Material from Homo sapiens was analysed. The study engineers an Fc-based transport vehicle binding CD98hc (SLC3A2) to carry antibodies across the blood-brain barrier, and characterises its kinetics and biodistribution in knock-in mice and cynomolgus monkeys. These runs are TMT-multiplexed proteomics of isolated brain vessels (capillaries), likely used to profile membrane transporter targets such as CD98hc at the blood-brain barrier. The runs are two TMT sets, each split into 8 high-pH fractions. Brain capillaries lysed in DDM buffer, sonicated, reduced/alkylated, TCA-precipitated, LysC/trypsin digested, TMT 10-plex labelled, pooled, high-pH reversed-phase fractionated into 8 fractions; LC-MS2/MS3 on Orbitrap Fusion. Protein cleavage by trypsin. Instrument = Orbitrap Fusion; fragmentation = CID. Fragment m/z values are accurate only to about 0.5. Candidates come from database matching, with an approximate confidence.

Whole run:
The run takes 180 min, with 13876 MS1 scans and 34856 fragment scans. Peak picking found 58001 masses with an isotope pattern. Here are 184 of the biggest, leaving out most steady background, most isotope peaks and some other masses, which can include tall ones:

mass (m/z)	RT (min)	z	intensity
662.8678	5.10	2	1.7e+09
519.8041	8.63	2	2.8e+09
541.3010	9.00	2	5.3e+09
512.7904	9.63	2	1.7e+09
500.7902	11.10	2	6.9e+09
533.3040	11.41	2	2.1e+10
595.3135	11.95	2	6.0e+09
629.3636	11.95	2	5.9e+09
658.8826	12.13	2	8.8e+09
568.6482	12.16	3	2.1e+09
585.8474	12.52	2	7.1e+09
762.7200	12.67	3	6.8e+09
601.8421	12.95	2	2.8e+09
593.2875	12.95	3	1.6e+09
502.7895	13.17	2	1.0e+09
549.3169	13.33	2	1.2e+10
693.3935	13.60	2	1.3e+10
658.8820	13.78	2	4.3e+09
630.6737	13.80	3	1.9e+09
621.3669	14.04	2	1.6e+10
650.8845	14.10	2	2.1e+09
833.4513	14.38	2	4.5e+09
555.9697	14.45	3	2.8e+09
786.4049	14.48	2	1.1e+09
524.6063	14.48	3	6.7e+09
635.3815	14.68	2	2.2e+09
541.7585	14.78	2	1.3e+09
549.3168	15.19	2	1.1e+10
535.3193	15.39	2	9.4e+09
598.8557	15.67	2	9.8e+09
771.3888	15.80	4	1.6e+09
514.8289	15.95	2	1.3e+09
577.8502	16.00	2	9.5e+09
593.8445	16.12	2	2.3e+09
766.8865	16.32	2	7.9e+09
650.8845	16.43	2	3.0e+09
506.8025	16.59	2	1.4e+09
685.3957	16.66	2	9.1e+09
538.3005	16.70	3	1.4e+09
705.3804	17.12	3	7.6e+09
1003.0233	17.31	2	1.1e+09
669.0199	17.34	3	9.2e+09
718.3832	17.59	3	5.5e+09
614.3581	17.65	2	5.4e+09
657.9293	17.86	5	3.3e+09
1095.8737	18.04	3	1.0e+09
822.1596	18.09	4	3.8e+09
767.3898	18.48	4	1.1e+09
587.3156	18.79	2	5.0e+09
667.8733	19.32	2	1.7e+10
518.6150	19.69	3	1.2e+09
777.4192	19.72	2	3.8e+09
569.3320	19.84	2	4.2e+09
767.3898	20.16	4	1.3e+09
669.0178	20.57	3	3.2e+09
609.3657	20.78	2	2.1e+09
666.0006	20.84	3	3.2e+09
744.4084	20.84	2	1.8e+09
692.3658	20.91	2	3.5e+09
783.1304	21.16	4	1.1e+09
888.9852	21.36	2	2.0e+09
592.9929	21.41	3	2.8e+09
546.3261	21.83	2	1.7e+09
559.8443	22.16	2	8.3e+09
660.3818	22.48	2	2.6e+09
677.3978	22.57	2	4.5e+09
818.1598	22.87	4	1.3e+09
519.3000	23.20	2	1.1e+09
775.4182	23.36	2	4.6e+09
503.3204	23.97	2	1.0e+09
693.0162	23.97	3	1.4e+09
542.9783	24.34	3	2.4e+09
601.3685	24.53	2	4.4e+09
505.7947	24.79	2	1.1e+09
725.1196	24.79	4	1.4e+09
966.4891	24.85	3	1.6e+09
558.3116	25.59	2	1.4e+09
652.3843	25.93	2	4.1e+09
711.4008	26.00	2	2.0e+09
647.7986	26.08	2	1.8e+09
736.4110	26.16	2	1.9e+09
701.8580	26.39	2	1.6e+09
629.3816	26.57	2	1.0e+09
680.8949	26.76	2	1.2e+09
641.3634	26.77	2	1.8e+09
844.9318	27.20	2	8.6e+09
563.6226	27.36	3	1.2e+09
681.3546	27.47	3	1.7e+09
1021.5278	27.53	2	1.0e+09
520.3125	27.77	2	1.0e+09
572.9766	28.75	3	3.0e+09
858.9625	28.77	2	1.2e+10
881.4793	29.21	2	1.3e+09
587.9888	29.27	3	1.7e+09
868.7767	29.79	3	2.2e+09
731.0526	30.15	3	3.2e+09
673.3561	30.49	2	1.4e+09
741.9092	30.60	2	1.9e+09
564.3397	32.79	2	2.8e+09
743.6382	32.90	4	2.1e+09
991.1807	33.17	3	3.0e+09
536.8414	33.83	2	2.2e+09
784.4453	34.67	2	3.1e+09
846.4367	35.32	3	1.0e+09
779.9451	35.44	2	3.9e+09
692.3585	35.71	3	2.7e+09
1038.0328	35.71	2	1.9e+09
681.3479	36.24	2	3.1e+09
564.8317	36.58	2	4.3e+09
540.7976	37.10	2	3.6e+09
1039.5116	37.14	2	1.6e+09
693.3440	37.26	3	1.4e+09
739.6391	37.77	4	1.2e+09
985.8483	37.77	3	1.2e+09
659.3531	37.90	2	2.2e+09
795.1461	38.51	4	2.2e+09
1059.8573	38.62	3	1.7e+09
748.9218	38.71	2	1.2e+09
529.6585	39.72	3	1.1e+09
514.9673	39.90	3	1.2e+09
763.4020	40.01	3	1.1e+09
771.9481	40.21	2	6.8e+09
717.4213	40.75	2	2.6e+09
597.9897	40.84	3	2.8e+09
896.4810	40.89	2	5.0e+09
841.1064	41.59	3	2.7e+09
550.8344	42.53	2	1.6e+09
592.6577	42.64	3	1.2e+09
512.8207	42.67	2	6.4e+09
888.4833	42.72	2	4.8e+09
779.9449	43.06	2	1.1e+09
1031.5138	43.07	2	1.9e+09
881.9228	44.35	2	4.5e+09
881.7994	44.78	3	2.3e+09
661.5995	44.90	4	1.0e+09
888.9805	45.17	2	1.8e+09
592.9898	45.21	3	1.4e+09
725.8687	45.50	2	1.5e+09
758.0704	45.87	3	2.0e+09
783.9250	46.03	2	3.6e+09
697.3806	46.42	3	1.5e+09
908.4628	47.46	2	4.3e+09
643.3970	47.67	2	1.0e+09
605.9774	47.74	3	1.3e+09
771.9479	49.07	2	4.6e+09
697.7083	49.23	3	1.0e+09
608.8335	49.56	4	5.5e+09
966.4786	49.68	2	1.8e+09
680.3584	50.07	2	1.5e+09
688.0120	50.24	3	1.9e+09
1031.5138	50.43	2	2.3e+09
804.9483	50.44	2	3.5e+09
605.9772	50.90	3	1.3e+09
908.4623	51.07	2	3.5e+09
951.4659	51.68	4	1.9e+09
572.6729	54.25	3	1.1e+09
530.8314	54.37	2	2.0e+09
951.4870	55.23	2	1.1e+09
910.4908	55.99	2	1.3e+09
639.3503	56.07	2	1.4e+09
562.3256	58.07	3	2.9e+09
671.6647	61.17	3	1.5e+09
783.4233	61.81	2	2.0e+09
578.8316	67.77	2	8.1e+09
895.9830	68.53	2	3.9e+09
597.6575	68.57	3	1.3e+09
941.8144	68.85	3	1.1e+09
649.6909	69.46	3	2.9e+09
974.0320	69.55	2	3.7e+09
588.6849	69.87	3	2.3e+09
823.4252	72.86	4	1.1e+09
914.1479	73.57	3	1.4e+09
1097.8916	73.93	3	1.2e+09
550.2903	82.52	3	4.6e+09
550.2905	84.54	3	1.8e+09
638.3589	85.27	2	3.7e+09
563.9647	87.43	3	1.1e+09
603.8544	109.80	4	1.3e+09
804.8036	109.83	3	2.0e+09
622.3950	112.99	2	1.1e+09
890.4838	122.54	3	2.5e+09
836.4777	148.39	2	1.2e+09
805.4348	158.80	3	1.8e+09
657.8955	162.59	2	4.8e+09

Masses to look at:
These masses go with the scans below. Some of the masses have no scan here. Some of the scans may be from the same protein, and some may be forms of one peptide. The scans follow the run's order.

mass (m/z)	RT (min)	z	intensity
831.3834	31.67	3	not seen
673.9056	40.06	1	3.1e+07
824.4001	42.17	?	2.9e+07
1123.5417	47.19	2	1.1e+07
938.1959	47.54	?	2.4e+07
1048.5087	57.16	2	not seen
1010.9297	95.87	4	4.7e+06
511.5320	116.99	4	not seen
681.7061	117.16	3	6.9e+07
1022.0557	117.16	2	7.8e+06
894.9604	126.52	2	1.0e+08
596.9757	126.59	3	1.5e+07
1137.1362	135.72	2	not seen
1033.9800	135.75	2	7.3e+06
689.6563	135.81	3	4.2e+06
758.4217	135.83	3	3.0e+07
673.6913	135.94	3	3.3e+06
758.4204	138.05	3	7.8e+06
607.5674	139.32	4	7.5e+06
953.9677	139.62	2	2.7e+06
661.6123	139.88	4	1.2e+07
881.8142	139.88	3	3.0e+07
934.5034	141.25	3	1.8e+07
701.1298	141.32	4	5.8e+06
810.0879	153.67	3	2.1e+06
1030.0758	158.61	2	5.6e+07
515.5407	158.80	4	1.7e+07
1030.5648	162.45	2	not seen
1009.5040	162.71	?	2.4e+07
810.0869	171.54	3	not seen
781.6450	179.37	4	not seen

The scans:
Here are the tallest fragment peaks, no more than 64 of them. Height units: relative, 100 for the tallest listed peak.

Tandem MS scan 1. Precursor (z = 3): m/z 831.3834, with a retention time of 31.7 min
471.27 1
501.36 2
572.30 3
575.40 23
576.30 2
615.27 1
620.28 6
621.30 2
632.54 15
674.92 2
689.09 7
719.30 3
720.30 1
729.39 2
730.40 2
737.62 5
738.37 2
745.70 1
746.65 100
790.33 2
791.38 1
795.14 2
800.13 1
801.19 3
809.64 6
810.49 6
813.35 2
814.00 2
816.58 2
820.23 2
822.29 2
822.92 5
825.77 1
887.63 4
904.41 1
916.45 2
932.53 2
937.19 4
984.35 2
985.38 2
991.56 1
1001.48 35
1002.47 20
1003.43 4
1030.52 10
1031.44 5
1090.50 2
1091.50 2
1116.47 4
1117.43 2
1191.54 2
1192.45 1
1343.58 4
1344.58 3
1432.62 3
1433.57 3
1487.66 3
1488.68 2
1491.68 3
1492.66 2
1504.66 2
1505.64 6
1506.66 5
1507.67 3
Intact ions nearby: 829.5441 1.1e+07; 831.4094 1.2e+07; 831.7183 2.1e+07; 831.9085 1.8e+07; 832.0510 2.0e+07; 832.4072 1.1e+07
Interpreted peaks:
620.28 → y5
719.30 → y6
1001.48 → y9
501.36 → y9++
1116.47 → y10
1343.58 → y12
575.40 → b7++
632.54 → b8++
1491.68 → b10
746.65 → b10++
887.63 → b13++
937.19 → b14++
621.30 → y5 13C
720.30 → y6 13C
1002.47 → y9 13C
1117.43 → y10 13C
1344.58 → y12 13C
1492.66 → b10 13C
Candidate peptides:
- [+229.1629]-RLC[+57.0215]QC[+57.0215]SDNIDPNAVGNC[+57.0215]NR: confident
Source protein: Laminin subunit gamma-1 (LAMC1, P11047)

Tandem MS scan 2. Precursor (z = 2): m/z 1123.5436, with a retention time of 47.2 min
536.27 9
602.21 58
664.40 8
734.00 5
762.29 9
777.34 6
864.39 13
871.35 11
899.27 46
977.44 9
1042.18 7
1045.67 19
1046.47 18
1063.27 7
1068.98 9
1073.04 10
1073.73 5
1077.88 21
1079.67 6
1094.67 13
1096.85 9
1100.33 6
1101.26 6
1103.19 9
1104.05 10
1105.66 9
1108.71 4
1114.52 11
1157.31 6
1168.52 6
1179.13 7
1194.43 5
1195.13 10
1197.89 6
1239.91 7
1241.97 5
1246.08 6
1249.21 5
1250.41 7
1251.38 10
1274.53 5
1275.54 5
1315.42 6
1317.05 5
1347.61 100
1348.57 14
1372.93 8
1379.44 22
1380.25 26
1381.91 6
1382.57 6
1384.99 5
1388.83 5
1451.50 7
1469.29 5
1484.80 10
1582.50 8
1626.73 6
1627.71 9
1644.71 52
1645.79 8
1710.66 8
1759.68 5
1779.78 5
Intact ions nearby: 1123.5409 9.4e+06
Interpreted peaks:
536.27 → y2
664.40 → y3
777.34 → y4
864.39 → y5
977.44 → y6
1347.61 → y10
1484.80 → y11
1644.71 → y12
1759.68 → y13
602.21 → b3
762.29 → b4
899.27 → b5
1382.57 → b10
1710.66 → b13
1626.73 → y12-H2O
1627.71 → y12-NH3
1251.38 → b9-H2O
1451.50 → b11-H2O
871.35 → a5
1114.52 → precursor-H2O++
1348.57 → y10 13C
1645.79 → y12 13C
Candidate peptides:
- [+229.1629]-PC[+57.0215]DC[+57.0215]HPEGSLSLQC[+57.0215]K[+229.1629]: confident
Source protein: Laminin subunit gamma-1 (LAMC1, P11047)

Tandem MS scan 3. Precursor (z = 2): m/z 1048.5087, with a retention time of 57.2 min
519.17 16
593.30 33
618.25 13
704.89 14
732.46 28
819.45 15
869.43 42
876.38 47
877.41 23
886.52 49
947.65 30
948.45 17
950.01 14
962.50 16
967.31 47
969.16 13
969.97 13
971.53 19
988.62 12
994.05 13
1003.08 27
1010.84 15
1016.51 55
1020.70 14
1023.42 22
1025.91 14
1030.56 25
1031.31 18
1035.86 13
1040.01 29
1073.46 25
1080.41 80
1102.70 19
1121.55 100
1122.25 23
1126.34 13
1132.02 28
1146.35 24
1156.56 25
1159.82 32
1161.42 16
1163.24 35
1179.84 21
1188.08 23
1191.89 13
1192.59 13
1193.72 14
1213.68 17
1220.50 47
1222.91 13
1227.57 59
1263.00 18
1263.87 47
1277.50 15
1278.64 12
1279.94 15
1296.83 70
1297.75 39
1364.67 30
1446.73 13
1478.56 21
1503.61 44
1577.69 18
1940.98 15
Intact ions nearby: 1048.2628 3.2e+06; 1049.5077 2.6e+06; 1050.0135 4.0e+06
Interpreted peaks:
593.30 → y3
819.45 → y5
876.38 → y6
1023.42 → y7
1080.41 → y8
1227.57 → y9
1364.67 → y10
1478.56 → y11
1577.69 → y12
519.17 → b2
618.25 → b3
732.46 → b4
869.43 → b5
1016.51 → b6
1073.46 → b7
1220.50 → b8
1277.50 → b9
1503.61 → b11
1192.59 → a8
877.41 → y6 13C
1278.64 → b9 13C
Candidate peptides:
- [+229.1629]-C[+57.0215]EVNHFGFGPEGC[+57.0215]K[+229.1629]: confident
Source protein: Laminin subunit gamma-1 (LAMC1, P11047)

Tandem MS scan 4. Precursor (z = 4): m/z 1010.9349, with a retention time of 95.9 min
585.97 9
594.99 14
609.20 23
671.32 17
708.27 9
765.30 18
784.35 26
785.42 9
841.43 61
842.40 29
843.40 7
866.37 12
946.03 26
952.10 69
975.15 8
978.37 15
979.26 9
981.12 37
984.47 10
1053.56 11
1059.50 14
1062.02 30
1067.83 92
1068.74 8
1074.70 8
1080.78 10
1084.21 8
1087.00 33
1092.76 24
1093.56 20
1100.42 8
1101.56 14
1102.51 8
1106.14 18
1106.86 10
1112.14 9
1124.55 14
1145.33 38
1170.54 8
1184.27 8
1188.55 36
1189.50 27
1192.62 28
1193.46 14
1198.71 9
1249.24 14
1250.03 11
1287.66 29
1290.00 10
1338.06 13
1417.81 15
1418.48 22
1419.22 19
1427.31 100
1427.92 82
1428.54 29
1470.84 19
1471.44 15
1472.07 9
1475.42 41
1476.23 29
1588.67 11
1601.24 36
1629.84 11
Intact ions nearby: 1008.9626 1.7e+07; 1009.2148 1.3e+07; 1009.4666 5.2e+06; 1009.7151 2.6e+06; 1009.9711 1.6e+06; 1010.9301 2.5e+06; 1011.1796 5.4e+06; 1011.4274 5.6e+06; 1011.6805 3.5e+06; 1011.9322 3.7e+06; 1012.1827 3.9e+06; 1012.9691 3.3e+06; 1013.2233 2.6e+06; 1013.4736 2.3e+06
Interpreted peaks:
609.20 → y4
708.27 → y5
765.30 → y6
866.37 → y7
1192.62 → y20++
1249.24 → y21++
1427.31 → y24++
952.10 → y24+++
1470.84 → y25++
981.12 → y25+++
671.32 → b4
784.35 → b5
841.43 → b6
1101.56 → b8
1188.55 → b9
1338.06 → b22++
1417.81 → b23++
1475.42 → b24++
1588.67 → b26++
978.37 → y8-NH3
1067.83 → y27+++ or y18-H2O++
1629.84 → a13 or b27-H2O++
785.42 → b5 13C
842.40 → b6 13C
979.26 → y8-NH3 13C
1102.51 → b8 13C
1189.50 → b9 13C
Candidate peptides:
- [+229.1629]-ETPNLGPYSPC[+57.0215]VLC[+57.0215]AC[+57.0215]NGHSETC[+57.0215]DPETGVC[+57.0215]NC[+57.0215]R: confident
Source protein: Laminin subunit gamma-1 (LAMC1, P11047)

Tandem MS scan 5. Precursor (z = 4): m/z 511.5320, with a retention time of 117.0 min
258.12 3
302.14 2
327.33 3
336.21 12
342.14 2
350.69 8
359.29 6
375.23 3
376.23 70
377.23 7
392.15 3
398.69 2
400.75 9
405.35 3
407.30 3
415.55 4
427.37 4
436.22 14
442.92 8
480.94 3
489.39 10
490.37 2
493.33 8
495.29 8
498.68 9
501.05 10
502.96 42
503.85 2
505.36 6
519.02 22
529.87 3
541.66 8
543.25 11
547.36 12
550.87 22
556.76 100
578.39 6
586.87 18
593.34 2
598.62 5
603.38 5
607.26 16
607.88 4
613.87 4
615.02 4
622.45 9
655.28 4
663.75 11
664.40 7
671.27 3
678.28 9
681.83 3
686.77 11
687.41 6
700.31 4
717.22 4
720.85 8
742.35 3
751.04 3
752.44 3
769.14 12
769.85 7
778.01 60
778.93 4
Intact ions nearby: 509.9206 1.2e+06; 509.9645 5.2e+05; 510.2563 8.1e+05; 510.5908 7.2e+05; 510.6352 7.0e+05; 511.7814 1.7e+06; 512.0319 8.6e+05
Interpreted peaks:
376.23 → y1
489.39 → y2
603.38 → y3
586.87 → y8++
622.45 → y9++
686.77 → y10++
543.25 → b5
671.27 → b6
336.21 → b6++
400.75 → b7++
436.22 → b8++
493.33 → b9++
550.87 → b10++
607.26 → b11++
663.75 → b12++
778.01 → b14++
377.23 → y1 13C
490.37 → y2 13C
Candidate peptides:
- GRDTLQEANDILNNLK[+229.1629]: confident
Source protein: Laminin subunit gamma-1 (LAMC1, P11047)

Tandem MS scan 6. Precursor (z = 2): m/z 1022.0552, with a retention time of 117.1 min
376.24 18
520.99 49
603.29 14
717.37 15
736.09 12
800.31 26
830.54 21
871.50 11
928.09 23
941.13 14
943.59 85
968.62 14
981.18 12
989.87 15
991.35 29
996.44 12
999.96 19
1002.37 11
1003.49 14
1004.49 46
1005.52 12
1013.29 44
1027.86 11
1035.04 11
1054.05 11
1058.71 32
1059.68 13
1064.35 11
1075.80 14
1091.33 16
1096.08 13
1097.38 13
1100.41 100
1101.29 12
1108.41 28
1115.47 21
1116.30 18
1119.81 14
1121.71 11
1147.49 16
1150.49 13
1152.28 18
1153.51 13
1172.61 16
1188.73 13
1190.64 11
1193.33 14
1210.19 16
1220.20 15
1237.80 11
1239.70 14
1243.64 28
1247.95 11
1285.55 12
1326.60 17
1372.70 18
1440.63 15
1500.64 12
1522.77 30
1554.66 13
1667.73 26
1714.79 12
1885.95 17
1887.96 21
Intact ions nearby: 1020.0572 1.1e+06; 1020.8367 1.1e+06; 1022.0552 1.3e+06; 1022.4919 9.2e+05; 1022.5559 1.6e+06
Interpreted peaks:
376.24 → y1
603.29 → y3
717.37 → y4
830.54 → y5
943.59 → y6
1058.71 → y7
1172.61 → y8
1243.64 → y9
1372.70 → y10
1500.64 → y11
1714.79 → y13
800.31 → b7
871.50 → b8
1100.41 → b10
1326.60 → b12
1440.63 → b13
1554.66 → b14
1667.73 → b15
1013.29 → precursor-H2O++
1059.68 → y7 13C
1101.29 → b10 13C
Candidate peptides:
- GRDTLQEANDILNNLK[+229.1629]: confident
Source protein: Laminin subunit gamma-1 (LAMC1, P11047)

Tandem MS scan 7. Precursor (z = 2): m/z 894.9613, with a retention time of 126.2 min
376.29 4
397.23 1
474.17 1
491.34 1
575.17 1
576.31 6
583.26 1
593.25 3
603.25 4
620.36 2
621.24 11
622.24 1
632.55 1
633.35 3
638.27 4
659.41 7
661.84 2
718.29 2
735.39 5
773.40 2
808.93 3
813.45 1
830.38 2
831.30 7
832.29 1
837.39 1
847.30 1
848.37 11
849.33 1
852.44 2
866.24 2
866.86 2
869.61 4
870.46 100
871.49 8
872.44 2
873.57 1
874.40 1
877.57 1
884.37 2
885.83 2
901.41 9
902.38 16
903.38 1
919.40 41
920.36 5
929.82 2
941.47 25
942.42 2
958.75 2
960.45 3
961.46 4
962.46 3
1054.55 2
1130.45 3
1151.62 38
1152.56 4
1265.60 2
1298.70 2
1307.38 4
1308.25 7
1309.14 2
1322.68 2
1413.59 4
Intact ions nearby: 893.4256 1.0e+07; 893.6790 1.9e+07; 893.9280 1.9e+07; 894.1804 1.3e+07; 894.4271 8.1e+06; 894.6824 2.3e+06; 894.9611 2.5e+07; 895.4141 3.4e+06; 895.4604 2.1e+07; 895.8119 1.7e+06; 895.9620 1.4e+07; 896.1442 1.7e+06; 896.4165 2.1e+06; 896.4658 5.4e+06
Interpreted peaks:
376.29 → y1
659.41 → y4
773.40 → y5
870.46 → y6
941.47 → y7
1151.62 → y9
576.31 → y9++
633.35 → y10++
808.93 → y13++
638.27 → b6
848.37 → b8
919.40 → b9
1130.45 → b11
1298.70 → b13
1413.59 → b14
621.24 → b6-NH3
830.38 → b8-H2O
831.30 → b8-NH3
901.41 → b9-H2O
902.38 → b9-NH3
885.83 → precursor-H2O++
622.24 → b6-NH3 13C
832.29 → b8-NH3 13C
849.33 → b8 13C
871.49 → y6 13C
903.38 → b9-NH3 13C
920.36 → b9 13C
942.42 → y7 13C
1152.56 → y9 13C
Candidate peptides:
- DGFFGNPLAPNPADK[+229.1629]: confident
Source protein: Laminin subunit gamma-1 (LAMC1, P11047)

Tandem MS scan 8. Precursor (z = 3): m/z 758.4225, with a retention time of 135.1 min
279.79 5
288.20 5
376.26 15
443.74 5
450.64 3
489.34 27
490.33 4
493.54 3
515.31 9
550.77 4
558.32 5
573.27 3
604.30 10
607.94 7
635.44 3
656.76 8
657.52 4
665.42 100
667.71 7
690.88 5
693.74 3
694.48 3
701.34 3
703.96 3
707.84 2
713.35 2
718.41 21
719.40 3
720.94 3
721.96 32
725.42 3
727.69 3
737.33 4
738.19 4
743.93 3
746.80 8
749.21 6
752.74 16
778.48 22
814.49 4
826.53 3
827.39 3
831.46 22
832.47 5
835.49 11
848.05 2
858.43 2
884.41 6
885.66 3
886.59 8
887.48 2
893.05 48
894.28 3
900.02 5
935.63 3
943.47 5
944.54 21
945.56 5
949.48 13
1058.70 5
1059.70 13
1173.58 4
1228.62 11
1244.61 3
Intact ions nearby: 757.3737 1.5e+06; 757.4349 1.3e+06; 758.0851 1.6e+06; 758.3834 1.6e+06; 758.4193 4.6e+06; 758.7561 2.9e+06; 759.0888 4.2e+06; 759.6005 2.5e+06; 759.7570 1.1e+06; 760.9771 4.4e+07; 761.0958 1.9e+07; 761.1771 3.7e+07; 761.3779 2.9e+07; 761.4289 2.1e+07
Relative to scan 5, this peptide measures about 230.15 Da heavier. Recurring here: scan 5's y1 and y2. Moved by the same mass, divided by the ion's charge: that scan's b9++ to 607.94, b11++ to 721.96, b12++ to 778.48, b14++ to 893.05.
Interpreted peaks:
376.26 → y1
489.34 → y2
604.30 → y3
718.41 → y4
831.46 → y5
944.54 → y6
1059.70 → y7
1173.58 → y8
1244.61 → y9
858.43 → y13++
558.32 → b3
515.31 → b7++
550.77 → b8++
607.94 → b9++
665.42 → b10++
721.96 → b11++
778.48 → b12++
835.49 → b13++
893.05 → b14++
949.48 → b15++
701.34 → y4-NH3
814.49 → y5-NH3
656.76 → b10-NH3++ or b10-H2O++
752.74 → precursor-H2O+++
490.33 → y2 13C
719.40 → y4 13C
832.47 → y5 13C
945.56 → y6 13C
Candidate peptides:
- [+229.1629]-GRDTLQEANDILNN[+0.9840]LK[+229.1629]: confident
Source protein: Laminin subunit gamma-1 (LAMC1, P11047)

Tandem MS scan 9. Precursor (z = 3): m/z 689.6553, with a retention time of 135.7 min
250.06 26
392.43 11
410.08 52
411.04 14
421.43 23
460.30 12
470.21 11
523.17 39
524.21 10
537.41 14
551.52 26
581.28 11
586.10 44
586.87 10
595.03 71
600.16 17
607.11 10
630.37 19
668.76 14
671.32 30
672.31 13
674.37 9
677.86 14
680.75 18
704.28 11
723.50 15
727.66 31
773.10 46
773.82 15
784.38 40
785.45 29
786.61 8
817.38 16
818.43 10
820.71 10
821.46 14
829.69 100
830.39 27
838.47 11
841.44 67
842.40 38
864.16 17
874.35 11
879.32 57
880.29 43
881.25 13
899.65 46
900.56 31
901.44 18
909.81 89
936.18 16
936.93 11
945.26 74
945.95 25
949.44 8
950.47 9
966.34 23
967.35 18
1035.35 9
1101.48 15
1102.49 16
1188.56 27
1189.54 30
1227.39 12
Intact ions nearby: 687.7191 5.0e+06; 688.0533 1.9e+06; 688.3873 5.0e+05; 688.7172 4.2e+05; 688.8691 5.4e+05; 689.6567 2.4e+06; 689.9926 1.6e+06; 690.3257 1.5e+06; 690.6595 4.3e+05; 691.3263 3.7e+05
Compared with scan 4, the neutral mass is about 1973.77 Da lighter. Shared peaks include scan 4's b4, b5, b6, b8 and b9.
Interpreted peaks:
250.06 → y2
410.08 → y3
523.17 → y4
879.32 → y7
966.34 → y8
460.30 → b2
671.32 → b4
784.38 → b5
841.44 → b6
1101.48 → b8
551.52 → b8++
1188.56 → b9
595.03 → b9++
723.50 → b11++
773.10 → b12++
829.69 → b13++
909.81 → b14++
945.26 → b15++
949.44 → y8-NH3
411.04 → y3 13C
524.21 → y4 13C
672.31 → b4 13C
842.40 → b6 13C
967.35 → y8 13C
Candidate peptides:
- [+229.1629]-ETPNLGPYSPC[+57.0215]VLC[+57.0215]AC[+57.0215]: confident
Source protein: Laminin subunit gamma-1 (LAMC1, P11047)

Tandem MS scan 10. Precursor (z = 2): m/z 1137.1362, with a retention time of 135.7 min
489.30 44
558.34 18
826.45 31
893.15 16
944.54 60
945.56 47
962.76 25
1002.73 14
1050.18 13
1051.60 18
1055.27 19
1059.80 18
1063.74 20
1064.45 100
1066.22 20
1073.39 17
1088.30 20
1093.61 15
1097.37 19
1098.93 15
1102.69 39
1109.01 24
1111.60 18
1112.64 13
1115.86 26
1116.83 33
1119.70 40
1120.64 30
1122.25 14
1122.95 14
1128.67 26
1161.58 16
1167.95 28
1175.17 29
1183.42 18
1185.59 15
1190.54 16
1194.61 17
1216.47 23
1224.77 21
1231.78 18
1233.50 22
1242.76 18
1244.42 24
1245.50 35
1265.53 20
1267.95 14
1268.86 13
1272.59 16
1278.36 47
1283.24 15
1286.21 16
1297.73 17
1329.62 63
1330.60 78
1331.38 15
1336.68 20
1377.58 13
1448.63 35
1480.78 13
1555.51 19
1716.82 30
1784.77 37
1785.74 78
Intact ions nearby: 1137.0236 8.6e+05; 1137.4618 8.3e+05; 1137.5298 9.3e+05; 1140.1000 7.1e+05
Interpreted peaks: -
Candidate peptides: no reliable match

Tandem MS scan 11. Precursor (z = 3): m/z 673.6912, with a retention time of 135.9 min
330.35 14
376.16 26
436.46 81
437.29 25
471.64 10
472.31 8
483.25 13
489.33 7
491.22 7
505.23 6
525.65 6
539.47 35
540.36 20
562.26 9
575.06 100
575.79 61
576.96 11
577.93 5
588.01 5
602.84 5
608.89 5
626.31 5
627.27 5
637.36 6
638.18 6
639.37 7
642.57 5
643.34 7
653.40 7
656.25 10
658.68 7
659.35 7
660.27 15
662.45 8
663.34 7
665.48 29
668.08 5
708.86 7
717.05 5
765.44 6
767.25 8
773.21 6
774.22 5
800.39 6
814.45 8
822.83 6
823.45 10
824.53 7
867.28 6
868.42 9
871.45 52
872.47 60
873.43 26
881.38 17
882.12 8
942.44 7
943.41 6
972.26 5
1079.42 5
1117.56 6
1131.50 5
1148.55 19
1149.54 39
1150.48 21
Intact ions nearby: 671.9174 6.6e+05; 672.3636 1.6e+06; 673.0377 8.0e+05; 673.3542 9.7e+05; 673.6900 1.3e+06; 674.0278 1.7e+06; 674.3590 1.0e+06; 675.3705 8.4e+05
Interpreted peaks:
376.16 → y1
491.22 → y2
562.26 → y3
659.35 → y4
330.35 → y4++
871.45 → y6
436.46 → y6++
942.44 → y7
471.64 → y7++
662.45 → y11++
867.28 → b6
539.47 → b8++
1148.55 → b9
575.06 → b9++
Candidate peptides:
- [+229.1629]-DGFFGNPLAPN[+0.9840]PADK[+229.1629]: probable
Source protein: Laminin subunit gamma-1 (LAMC1, P11047)

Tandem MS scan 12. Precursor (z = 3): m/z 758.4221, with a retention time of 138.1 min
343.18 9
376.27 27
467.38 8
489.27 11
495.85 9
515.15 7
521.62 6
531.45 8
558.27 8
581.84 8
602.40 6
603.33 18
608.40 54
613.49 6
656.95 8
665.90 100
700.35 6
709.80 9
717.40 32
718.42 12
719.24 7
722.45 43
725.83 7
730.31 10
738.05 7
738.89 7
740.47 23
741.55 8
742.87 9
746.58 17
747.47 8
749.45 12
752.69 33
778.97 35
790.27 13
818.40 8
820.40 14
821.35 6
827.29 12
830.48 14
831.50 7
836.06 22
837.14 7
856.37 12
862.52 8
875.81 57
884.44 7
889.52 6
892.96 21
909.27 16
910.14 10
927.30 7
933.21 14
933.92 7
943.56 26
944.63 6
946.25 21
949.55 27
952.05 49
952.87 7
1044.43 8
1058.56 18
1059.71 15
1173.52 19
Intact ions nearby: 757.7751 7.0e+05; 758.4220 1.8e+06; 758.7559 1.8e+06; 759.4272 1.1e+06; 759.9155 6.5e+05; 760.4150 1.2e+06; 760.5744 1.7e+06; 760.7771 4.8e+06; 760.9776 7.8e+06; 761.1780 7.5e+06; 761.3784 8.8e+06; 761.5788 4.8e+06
The same precursor as scan 8, but 3 min later. A modification may sit on another residue here, which would move the fragments between the two sites. Shared peaks include scan 8's b10++, b11++, b12++, b14++, b15++, y1, y2 and y8.
Interpreted peaks:
376.27 → y1
489.27 → y2
603.33 → y3
717.40 → y4
830.48 → y5
943.56 → y6
1058.56 → y7
1173.52 → y8
558.27 → b3
515.15 → b7++
608.40 → b9++
665.90 → b10++
722.45 → b11++
778.97 → b12++
836.06 → b13++
892.96 → b14++
949.55 → b15++
700.35 → y4-NH3
752.69 → precursor-H2O+++
718.42 → y4 13C
831.50 → y5 13C
944.63 → y6 13C
1059.71 → y7 13C
Candidate peptides:
- [+229.1629]-GRDTLQEAN[+0.9840]DILNNLK[+229.1629]: probable
- [+229.1629]-GRDTLQ[+0.9840]EANDILNNLK[+229.1629]: unlikely
The fragments leave the site open.
Source protein: Laminin subunit gamma-1 (LAMC1, P11047)

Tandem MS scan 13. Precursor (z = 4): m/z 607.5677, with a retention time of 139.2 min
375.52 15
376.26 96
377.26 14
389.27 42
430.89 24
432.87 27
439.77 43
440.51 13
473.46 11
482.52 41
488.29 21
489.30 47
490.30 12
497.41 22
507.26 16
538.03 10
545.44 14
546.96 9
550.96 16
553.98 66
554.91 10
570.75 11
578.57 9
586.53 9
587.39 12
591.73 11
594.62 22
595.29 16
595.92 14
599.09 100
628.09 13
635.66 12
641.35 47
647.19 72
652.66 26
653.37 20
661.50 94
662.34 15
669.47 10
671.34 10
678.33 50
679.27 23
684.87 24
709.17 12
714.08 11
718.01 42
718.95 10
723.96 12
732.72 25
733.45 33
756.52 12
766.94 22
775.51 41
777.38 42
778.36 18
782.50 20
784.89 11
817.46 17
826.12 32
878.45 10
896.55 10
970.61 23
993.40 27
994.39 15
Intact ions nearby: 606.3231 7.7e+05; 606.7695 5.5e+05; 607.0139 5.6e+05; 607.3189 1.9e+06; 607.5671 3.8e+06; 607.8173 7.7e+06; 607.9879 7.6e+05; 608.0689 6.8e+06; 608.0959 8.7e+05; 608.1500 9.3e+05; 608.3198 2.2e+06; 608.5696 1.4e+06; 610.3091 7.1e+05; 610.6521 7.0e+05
Interpreted peaks:
376.26 → y1
489.30 → y2
432.87 → y5++
661.50 → y9++
718.01 → y10++
775.51 → y11++
826.12 → y12++
678.33 → b4
777.38 → b5
878.45 → b6
993.40 → b7
553.98 → b8++
732.72 → b11++
782.50 → b12++
896.55 → b14++
377.26 → y1 13C
490.30 → y2 13C
679.27 → b4 13C
778.36 → b5 13C
994.39 → b7 13C
Candidate peptides:
- [+229.1629]-TFAEVTDLDNEVNNM[+15.9949]LK[+229.1629]: confident
Source protein: Laminin subunit gamma-1 (LAMC1, P11047)

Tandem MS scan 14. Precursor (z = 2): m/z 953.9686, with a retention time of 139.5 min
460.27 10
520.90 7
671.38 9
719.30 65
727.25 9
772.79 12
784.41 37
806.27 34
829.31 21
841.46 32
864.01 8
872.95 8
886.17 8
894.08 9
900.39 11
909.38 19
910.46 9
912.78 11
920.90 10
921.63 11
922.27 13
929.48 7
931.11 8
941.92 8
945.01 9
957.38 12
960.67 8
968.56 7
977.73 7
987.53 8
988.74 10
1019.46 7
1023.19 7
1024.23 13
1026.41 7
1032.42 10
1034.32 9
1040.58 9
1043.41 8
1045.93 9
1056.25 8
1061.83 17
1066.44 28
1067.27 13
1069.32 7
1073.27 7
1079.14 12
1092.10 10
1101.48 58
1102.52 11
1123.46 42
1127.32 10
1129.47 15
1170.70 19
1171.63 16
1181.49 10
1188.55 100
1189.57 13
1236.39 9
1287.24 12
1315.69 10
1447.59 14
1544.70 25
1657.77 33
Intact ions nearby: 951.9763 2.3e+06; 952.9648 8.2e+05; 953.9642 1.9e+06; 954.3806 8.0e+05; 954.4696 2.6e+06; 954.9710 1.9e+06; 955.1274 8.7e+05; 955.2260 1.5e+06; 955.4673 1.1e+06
Against scan 9, the neutral mass is about 160.02 Da lighter. Recurring here: scan 9's b2, b4, b5, b6, b8 and b9. Shifted by that mass: scan 9's y7 to 719.30 (y6 here), y8 to 806.27 (y7 here).
Interpreted peaks:
719.30 → y6
806.27 → y7
1066.44 → y9
1123.46 → y10
1236.39 → y11
1447.59 → y13
460.27 → b2
671.38 → b4
784.41 → b5
841.46 → b6
1101.48 → b8
1188.55 → b9
1544.70 → b12
1657.77 → b13
945.01 → precursor-H2O++
1067.27 → y9 13C
1102.52 → b8 13C
1189.57 → b9 13C
Candidate peptides:
- [+229.1629]-ETPNLGPYSPC[+57.0215]VLC[+57.0215]A: confident
Source protein: Laminin subunit gamma-1 (LAMC1, P11047)

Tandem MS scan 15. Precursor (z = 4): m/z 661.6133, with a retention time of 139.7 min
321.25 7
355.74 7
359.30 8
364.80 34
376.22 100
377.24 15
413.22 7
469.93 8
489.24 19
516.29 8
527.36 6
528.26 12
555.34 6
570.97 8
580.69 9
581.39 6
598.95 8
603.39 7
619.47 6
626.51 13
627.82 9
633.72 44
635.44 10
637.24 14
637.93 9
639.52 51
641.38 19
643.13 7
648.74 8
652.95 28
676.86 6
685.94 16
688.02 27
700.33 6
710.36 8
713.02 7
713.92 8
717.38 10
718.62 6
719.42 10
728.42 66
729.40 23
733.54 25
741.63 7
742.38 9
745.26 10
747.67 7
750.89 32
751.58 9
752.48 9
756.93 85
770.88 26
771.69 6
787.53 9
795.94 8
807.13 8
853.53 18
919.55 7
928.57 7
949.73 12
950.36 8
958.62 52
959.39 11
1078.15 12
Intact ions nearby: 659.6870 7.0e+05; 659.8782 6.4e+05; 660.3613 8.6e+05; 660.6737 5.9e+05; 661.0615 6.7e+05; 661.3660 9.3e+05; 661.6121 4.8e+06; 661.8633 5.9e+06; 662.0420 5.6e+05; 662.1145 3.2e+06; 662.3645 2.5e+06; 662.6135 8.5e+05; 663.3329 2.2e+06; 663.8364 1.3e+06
Interpreted peaks:
376.22 → y1
489.24 → y2
603.39 → y3
717.38 → y4
516.29 → y7++
688.02 → y10++
752.48 → y11++
795.94 → y12++
853.53 → y13++
958.62 → y15++
528.26 → b3
641.38 → b4
728.42 → b5
364.80 → b5++
469.93 → b7++
635.44 → b10++
685.94 → b11++
742.38 → b12++
807.13 → b13++
928.57 → b15++
1078.15 → b18++
710.36 → b5-H2O
626.51 → b10-H2O++
676.86 → b11-H2O++
733.54 → b12-H2O++
919.55 → b15-H2O++
377.24 → y1 13C
729.40 → b5 13C
Candidate peptides:
- [+229.1629]-VAQLSPLDSETLENEANNIK[+229.1629]: confident
Source protein: Laminin subunit gamma-1 (LAMC1, P11047)

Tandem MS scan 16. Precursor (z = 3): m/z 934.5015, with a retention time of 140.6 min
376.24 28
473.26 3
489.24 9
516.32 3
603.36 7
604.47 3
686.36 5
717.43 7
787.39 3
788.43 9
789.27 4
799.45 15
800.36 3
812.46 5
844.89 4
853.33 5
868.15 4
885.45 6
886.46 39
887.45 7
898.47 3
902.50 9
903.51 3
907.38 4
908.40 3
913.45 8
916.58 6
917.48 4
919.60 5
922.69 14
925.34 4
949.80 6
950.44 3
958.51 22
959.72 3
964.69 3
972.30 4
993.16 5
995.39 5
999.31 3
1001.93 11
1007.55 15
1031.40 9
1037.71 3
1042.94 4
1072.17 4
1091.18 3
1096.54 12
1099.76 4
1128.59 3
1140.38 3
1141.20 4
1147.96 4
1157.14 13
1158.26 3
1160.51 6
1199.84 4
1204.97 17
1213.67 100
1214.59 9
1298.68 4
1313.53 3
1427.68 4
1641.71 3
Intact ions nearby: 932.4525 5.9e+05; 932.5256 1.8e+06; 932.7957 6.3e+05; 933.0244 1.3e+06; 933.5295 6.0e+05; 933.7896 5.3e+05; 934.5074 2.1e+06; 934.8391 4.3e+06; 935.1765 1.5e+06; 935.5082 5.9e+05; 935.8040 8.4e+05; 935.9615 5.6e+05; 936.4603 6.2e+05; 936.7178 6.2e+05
Compared with scan 15, the neutral mass is about 158.06 Da heavier. Shared peaks include scan 15's y1, y2, y3, y4, y7++, y13++ and y15++. Moved by the same mass, divided by the ion's charge: scan 15's b3 to 686.36 (b5 here), b4 to 799.45 (b6 here), b5 to 886.46 (b7 here), b15++ to 1007.55 (b17++ here), b18++ to 1157.14 (b20++ here).
Interpreted peaks:
376.24 → y1
489.24 → y2
603.36 → y3
717.43 → y4
788.43 → y5
1031.40 → y7
516.32 → y7++
1160.51 → y8
853.33 → y13++
958.51 → y15++
1001.93 → y16++
686.36 → b5
799.45 → b6
886.46 → b7
1096.54 → b9
1298.68 → b11
1427.68 → b12
1641.71 → b14
1007.55 → b17++
1042.94 → b18++
1157.14 → b20++
1213.67 → b21++
812.46 → b14-H2O++
1204.97 → b21-H2O++ or b21-NH3++
604.47 → y3 13C
789.27 → y5 13C
800.36 → b6 13C
887.45 → b7 13C
Candidate peptides:
- [+229.1629]-ASVAQLSPLDSETLENEANNIK[+229.1629]: confident
Source protein: Laminin subunit gamma-1 (LAMC1, P11047)

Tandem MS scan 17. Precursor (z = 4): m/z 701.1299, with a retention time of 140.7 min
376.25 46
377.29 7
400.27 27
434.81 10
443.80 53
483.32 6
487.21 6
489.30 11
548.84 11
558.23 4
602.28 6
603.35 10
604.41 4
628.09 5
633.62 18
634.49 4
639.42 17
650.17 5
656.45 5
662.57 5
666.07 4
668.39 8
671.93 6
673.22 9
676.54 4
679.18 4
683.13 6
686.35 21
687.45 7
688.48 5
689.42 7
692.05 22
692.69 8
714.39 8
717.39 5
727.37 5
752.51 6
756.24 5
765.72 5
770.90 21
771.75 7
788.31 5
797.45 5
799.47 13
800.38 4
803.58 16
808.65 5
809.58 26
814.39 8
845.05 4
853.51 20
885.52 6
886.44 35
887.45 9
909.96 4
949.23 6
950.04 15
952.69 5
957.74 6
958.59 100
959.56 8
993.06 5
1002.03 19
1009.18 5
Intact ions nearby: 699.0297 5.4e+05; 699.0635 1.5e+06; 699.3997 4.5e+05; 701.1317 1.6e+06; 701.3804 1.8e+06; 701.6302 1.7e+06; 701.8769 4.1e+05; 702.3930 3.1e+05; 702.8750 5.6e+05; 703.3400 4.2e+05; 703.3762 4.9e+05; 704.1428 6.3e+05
The same neutral mass as scan 16, in a different charge state and at about the same time. Recurring here: scan 16's b7, y1, y2, y3, y4, y13++, y15++ and y16++.
Interpreted peaks:
376.25 → y1
489.30 → y2
603.35 → y3
717.39 → y4
752.51 → y11++
853.51 → y13++
909.96 → y14++
958.59 → y15++
1002.03 → y16++
487.21 → b3
558.23 → b4
686.35 → b5
799.47 → b6
400.27 → b6++
886.44 → b7
443.80 → b7++
548.84 → b9++
668.39 → b5-H2O
377.29 → y1 13C
604.41 → y3 13C
687.45 → b5 13C
800.38 → b6 13C
887.45 → b7 13C
Candidate peptides:
- [+229.1629]-ASVAQLSPLDSETLENEANNIK[+229.1629]: confident
Source protein: Laminin subunit gamma-1 (LAMC1, P11047)

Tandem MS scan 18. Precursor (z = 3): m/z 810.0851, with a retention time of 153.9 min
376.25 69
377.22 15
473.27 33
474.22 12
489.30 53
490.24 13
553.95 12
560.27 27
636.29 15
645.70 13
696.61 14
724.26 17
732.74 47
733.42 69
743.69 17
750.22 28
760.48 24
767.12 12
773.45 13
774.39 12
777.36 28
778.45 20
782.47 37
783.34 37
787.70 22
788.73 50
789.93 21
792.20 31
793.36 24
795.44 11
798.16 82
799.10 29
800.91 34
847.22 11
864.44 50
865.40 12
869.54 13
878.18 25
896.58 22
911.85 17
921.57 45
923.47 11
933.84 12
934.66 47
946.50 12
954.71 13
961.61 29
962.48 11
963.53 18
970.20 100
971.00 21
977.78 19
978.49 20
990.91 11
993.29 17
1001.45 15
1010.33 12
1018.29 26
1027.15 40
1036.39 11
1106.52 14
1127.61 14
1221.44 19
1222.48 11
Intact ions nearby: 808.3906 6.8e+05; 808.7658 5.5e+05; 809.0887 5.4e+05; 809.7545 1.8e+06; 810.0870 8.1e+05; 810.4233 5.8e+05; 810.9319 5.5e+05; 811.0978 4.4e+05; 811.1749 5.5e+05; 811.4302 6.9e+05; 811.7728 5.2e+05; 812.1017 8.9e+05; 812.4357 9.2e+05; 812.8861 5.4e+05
Interpreted peaks:
376.25 → y1
489.30 → y2
636.29 → y3
864.44 → y5
963.53 → y6
777.36 → b5
1106.52 → b8
553.95 → b8++
732.74 → b11++
782.47 → b12++
896.58 → b14++
970.20 → b15++
946.50 → y6-NH3
773.45 → b12-H2O++
377.22 → y1 13C
490.24 → y2 13C
865.40 → y5 13C
Candidate peptides:
- [+229.1629]-TFAEVTDLDNEVNNM[+15.9949]LK[+229.1629] isolated at M+1: likely
- [+229.1629]-TFAEVTDLDN[+0.9840]EVNNM[+15.9949]LK[+229.1629]: unlikely
The extra dalton could be deamidation or an isotope peak.
Source protein: Laminin subunit gamma-1 (LAMC1, P11047)

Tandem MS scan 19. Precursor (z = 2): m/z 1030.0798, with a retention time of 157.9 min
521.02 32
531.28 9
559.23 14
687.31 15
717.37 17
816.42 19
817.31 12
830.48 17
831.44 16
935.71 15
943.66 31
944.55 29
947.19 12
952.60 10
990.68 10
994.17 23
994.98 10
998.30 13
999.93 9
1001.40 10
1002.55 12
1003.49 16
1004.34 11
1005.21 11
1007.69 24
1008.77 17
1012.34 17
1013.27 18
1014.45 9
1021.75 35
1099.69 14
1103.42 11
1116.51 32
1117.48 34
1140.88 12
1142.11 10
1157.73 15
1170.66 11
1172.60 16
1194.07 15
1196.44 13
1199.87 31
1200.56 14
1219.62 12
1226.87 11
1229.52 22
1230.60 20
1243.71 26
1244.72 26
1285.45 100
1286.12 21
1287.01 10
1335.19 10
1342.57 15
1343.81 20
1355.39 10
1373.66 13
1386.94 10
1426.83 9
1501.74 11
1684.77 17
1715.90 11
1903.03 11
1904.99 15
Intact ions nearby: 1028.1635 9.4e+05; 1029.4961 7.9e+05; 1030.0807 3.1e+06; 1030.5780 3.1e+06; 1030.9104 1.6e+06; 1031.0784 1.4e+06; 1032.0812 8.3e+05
Relative to scan 6, this peptide measures about 16.05 Da heavier. Shared peaks include that scan's y4, y5, y6, y8 and y9. Shifted by that mass: scan 6's b7 to 816.42 (b5 here), b10 to 1116.51 (b8 here), b12 to 1342.57 (b10 here).
Interpreted peaks:
717.37 → y4
830.48 → y5
943.66 → y6
1172.60 → y8
1243.71 → y9
559.23 → b3
687.31 → b4
816.42 → b5
1001.40 → b7
1116.51 → b8
1229.52 → b9
1342.57 → b10
521.02 → y7-H2O++
531.28 → a3
817.31 → b5 13C
1230.60 → b9 13C
1244.72 → y9 13C
Candidate peptides:
- [+229.1629]-DTLQEANDILNNLK[+229.1629]: confident
Source protein: Laminin subunit gamma-1 (LAMC1, P11047)

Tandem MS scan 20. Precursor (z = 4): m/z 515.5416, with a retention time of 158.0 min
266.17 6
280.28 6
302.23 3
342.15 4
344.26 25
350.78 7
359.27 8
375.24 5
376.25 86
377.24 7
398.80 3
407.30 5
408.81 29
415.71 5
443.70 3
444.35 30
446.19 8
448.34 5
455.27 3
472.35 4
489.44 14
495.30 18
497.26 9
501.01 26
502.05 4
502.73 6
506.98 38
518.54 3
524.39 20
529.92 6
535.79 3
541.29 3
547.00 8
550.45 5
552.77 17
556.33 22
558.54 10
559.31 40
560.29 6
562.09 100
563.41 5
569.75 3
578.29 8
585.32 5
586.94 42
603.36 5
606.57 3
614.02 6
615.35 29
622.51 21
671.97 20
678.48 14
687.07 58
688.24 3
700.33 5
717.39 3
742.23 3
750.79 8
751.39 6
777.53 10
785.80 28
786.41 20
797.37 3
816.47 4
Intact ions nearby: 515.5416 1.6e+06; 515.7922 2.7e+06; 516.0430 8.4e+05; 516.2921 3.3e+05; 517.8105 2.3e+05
Same neutral mass as scan 19, at another charge and at about the same time. Recurring here: that scan's b3, b5 and y4.
Interpreted peaks:
376.25 → y1
489.44 → y2
603.36 → y3
717.39 → y4
529.92 → y7++
586.94 → y8++
622.51 → y9++
687.07 → y10++
446.19 → b2
559.31 → b3
816.47 → b5
408.81 → b5++
444.35 → b6++
615.35 → b9++
671.97 → b10++
785.80 → b12++
377.24 → y1 13C
560.29 → b3 13C
Candidate peptides:
- [+229.1629]-DTLQEANDILNNLK[+229.1629]: confident
Source protein: Laminin subunit gamma-1 (LAMC1, P11047)

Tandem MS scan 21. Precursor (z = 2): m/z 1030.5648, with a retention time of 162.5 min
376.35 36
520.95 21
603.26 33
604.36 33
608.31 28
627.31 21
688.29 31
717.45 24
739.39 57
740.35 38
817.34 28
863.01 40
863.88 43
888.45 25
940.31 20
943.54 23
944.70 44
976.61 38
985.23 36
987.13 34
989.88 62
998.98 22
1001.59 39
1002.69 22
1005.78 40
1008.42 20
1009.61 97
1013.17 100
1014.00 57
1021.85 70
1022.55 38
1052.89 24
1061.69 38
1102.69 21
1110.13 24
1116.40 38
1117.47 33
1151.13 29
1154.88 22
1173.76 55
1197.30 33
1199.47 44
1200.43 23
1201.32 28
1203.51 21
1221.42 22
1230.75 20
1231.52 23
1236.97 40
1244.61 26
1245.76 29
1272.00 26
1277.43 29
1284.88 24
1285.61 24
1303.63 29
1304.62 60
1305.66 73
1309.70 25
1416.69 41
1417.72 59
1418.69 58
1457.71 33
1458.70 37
Compared with scan 20, this peptide measures about 0.98 Da heavier. Shared peaks include scan 20's y1, y3 and y4.
Interpreted peaks:
376.35 → y1
603.26 → y3
717.45 → y4
943.54 → y6
688.29 → b4
817.34 → b5
888.45 → b6
1230.75 → b9
1457.71 → b11
520.95 → y7-H2O++
1021.85 → precursor-H2O++
1458.70 → b11 13C
Candidate peptides:
- [+229.1629]-DTLQ[+0.9840]EANDILNNLK[+229.1629]: likely
Source protein: Laminin subunit gamma-1 (LAMC1, P11047), if the peptide is right

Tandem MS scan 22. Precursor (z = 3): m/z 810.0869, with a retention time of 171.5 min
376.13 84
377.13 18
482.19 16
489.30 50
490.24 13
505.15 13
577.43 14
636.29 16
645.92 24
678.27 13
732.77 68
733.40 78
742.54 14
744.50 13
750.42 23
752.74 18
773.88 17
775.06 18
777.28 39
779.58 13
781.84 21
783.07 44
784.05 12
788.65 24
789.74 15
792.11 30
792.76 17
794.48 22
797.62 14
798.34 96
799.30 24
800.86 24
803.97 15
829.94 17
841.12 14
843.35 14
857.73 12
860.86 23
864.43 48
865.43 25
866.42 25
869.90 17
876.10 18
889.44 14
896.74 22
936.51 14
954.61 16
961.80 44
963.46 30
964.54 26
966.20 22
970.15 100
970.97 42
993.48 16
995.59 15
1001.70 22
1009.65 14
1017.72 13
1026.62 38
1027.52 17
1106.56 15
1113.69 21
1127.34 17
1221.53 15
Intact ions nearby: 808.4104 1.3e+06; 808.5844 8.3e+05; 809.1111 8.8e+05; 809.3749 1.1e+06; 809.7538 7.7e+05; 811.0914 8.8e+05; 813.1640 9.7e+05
Interpreted peaks:
376.13 → y1
489.30 → y2
636.29 → y3
750.42 → y4
864.43 → y5
963.46 → y6
482.19 → y6++
678.27 → b4
777.28 → b5
993.48 → b7
1106.56 → b8
1221.53 → b9
732.77 → b11++
970.15 → b15++
1026.62 → b16++
803.97 → precursor-H2O+++
377.13 → y1 13C
490.24 → y2 13C
865.43 → y5 13C
Candidate peptides:
- [+229.1629]-TFAEVTDLDNEVNNM[+15.9949]LK[+229.1629] isolated at M+1: probable
Source protein: Laminin subunit gamma-1 (LAMC1, P11047)

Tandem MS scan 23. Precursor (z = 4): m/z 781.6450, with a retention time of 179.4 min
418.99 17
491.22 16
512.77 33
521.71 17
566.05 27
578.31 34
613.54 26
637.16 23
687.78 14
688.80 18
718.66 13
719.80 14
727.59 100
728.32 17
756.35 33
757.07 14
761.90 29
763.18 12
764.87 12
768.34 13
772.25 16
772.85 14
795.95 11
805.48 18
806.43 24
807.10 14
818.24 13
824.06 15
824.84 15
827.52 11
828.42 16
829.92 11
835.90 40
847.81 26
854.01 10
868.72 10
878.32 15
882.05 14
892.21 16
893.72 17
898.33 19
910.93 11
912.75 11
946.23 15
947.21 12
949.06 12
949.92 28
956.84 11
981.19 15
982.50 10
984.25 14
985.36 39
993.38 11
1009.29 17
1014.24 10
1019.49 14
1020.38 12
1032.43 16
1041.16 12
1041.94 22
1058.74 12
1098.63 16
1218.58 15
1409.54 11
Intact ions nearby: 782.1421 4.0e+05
Interpreted peaks:
418.99 → y3
566.05 → y4
637.16 → y5
981.19 → y8
491.22 → y8++
728.32 → y12++
757.07 → y13++
835.90 → y15++
985.36 → y18++
578.31 → b8++
806.43 → b13++
956.84 → b16++
892.21 → y16++ or b15++
Candidate peptides:
- [+229.1629]-LQELESLIANLGTGDEMVTDQAFEDR: probable
Source protein: Laminin subunit gamma-1 (LAMC1, P11047)

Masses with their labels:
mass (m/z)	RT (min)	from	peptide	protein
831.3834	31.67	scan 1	[+229.1629]-RLC[+57.0215]QC[+57.0215]SDNIDPNAVGNC[+57.0215]NR	LAMC1
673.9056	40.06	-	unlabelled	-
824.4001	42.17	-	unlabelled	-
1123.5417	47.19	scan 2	[+229.1629]-PC[+57.0215]DC[+57.0215]HPEGSLSLQC[+57.0215]K[+229.1629]	LAMC1
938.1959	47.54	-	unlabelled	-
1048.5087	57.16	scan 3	[+229.1629]-C[+57.0215]EVNHFGFGPEGC[+57.0215]K[+229.1629]	LAMC1
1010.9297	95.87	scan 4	[+229.1629]-ETPNLGPYSPC[+57.0215]VLC[+57.0215]AC[+57.0215]NGHSETC[+57.0215]DPETGVC[+57.0215]NC[+57.0215]R	LAMC1
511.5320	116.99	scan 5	GRDTLQEANDILNNLK[+229.1629]	LAMC1
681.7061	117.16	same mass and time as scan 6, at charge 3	GRDTLQEANDILNNLK[+229.1629]	LAMC1
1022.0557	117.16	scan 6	GRDTLQEANDILNNLK[+229.1629]	LAMC1
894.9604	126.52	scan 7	DGFFGNPLAPNPADK[+229.1629]	LAMC1
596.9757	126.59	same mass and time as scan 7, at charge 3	DGFFGNPLAPNPADK[+229.1629]	LAMC1
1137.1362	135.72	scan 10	unlabelled	-
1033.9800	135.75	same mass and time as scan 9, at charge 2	[+229.1629]-ETPNLGPYSPC[+57.0215]VLC[+57.0215]AC[+57.0215]	LAMC1
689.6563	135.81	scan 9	[+229.1629]-ETPNLGPYSPC[+57.0215]VLC[+57.0215]AC[+57.0215]	LAMC1
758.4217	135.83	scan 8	[+229.1629]-GRDTLQEANDILNN[+0.9840]LK[+229.1629]	LAMC1
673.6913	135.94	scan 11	[+229.1629]-DGFFGNPLAPN[+0.9840]PADK[+229.1629]	LAMC1
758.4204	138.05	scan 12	[+229.1629]-GRDTLQEAN[+0.9840]DILNNLK[+229.1629] (site uncertain)	LAMC1
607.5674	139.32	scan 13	[+229.1629]-TFAEVTDLDNEVNNM[+15.9949]LK[+229.1629]	LAMC1
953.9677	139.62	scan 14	[+229.1629]-ETPNLGPYSPC[+57.0215]VLC[+57.0215]A	LAMC1
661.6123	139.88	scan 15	[+229.1629]-VAQLSPLDSETLENEANNIK[+229.1629]	LAMC1
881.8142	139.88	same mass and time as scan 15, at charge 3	[+229.1629]-VAQLSPLDSETLENEANNIK[+229.1629]	LAMC1
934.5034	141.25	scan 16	[+229.1629]-ASVAQLSPLDSETLENEANNIK[+229.1629]	LAMC1
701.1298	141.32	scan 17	[+229.1629]-ASVAQLSPLDSETLENEANNIK[+229.1629]	LAMC1
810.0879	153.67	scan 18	[+229.1629]-TFAEVTDLDNEVNNM[+15.9949]LK[+229.1629] isolated at M+1 (uncertain)	LAMC1
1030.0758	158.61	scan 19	[+229.1629]-DTLQEANDILNNLK[+229.1629]	LAMC1
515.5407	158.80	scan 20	[+229.1629]-DTLQEANDILNNLK[+229.1629]	LAMC1
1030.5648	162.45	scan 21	[+229.1629]-DTLQ[+0.9840]EANDILNNLK[+229.1629] (uncertain)	LAMC1, if the peptide is right
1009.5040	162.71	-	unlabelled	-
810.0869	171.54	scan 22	[+229.1629]-TFAEVTDLDNEVNNM[+15.9949]LK[+229.1629] isolated at M+1	LAMC1
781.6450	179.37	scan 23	[+229.1629]-LQELESLIANLGTGDEMVTDQAFEDR	LAMC1

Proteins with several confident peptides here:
- Scans 1, 2, 3, 4, 5, 6, 7, 8, 9, 11, 12, 13, 14, 15, 16, 17, 18, 19, 20, 22 and 23: 13 peptides of Laminin subunit gamma-1 (LAMC1, P11047). These scans cover residues 711-743, 826-844, 866-880, 968-996, 1049-1074, 1269-1290, 1356-1371 and 1450-1466 of its 1609 residues. Scan 21 may belong here too.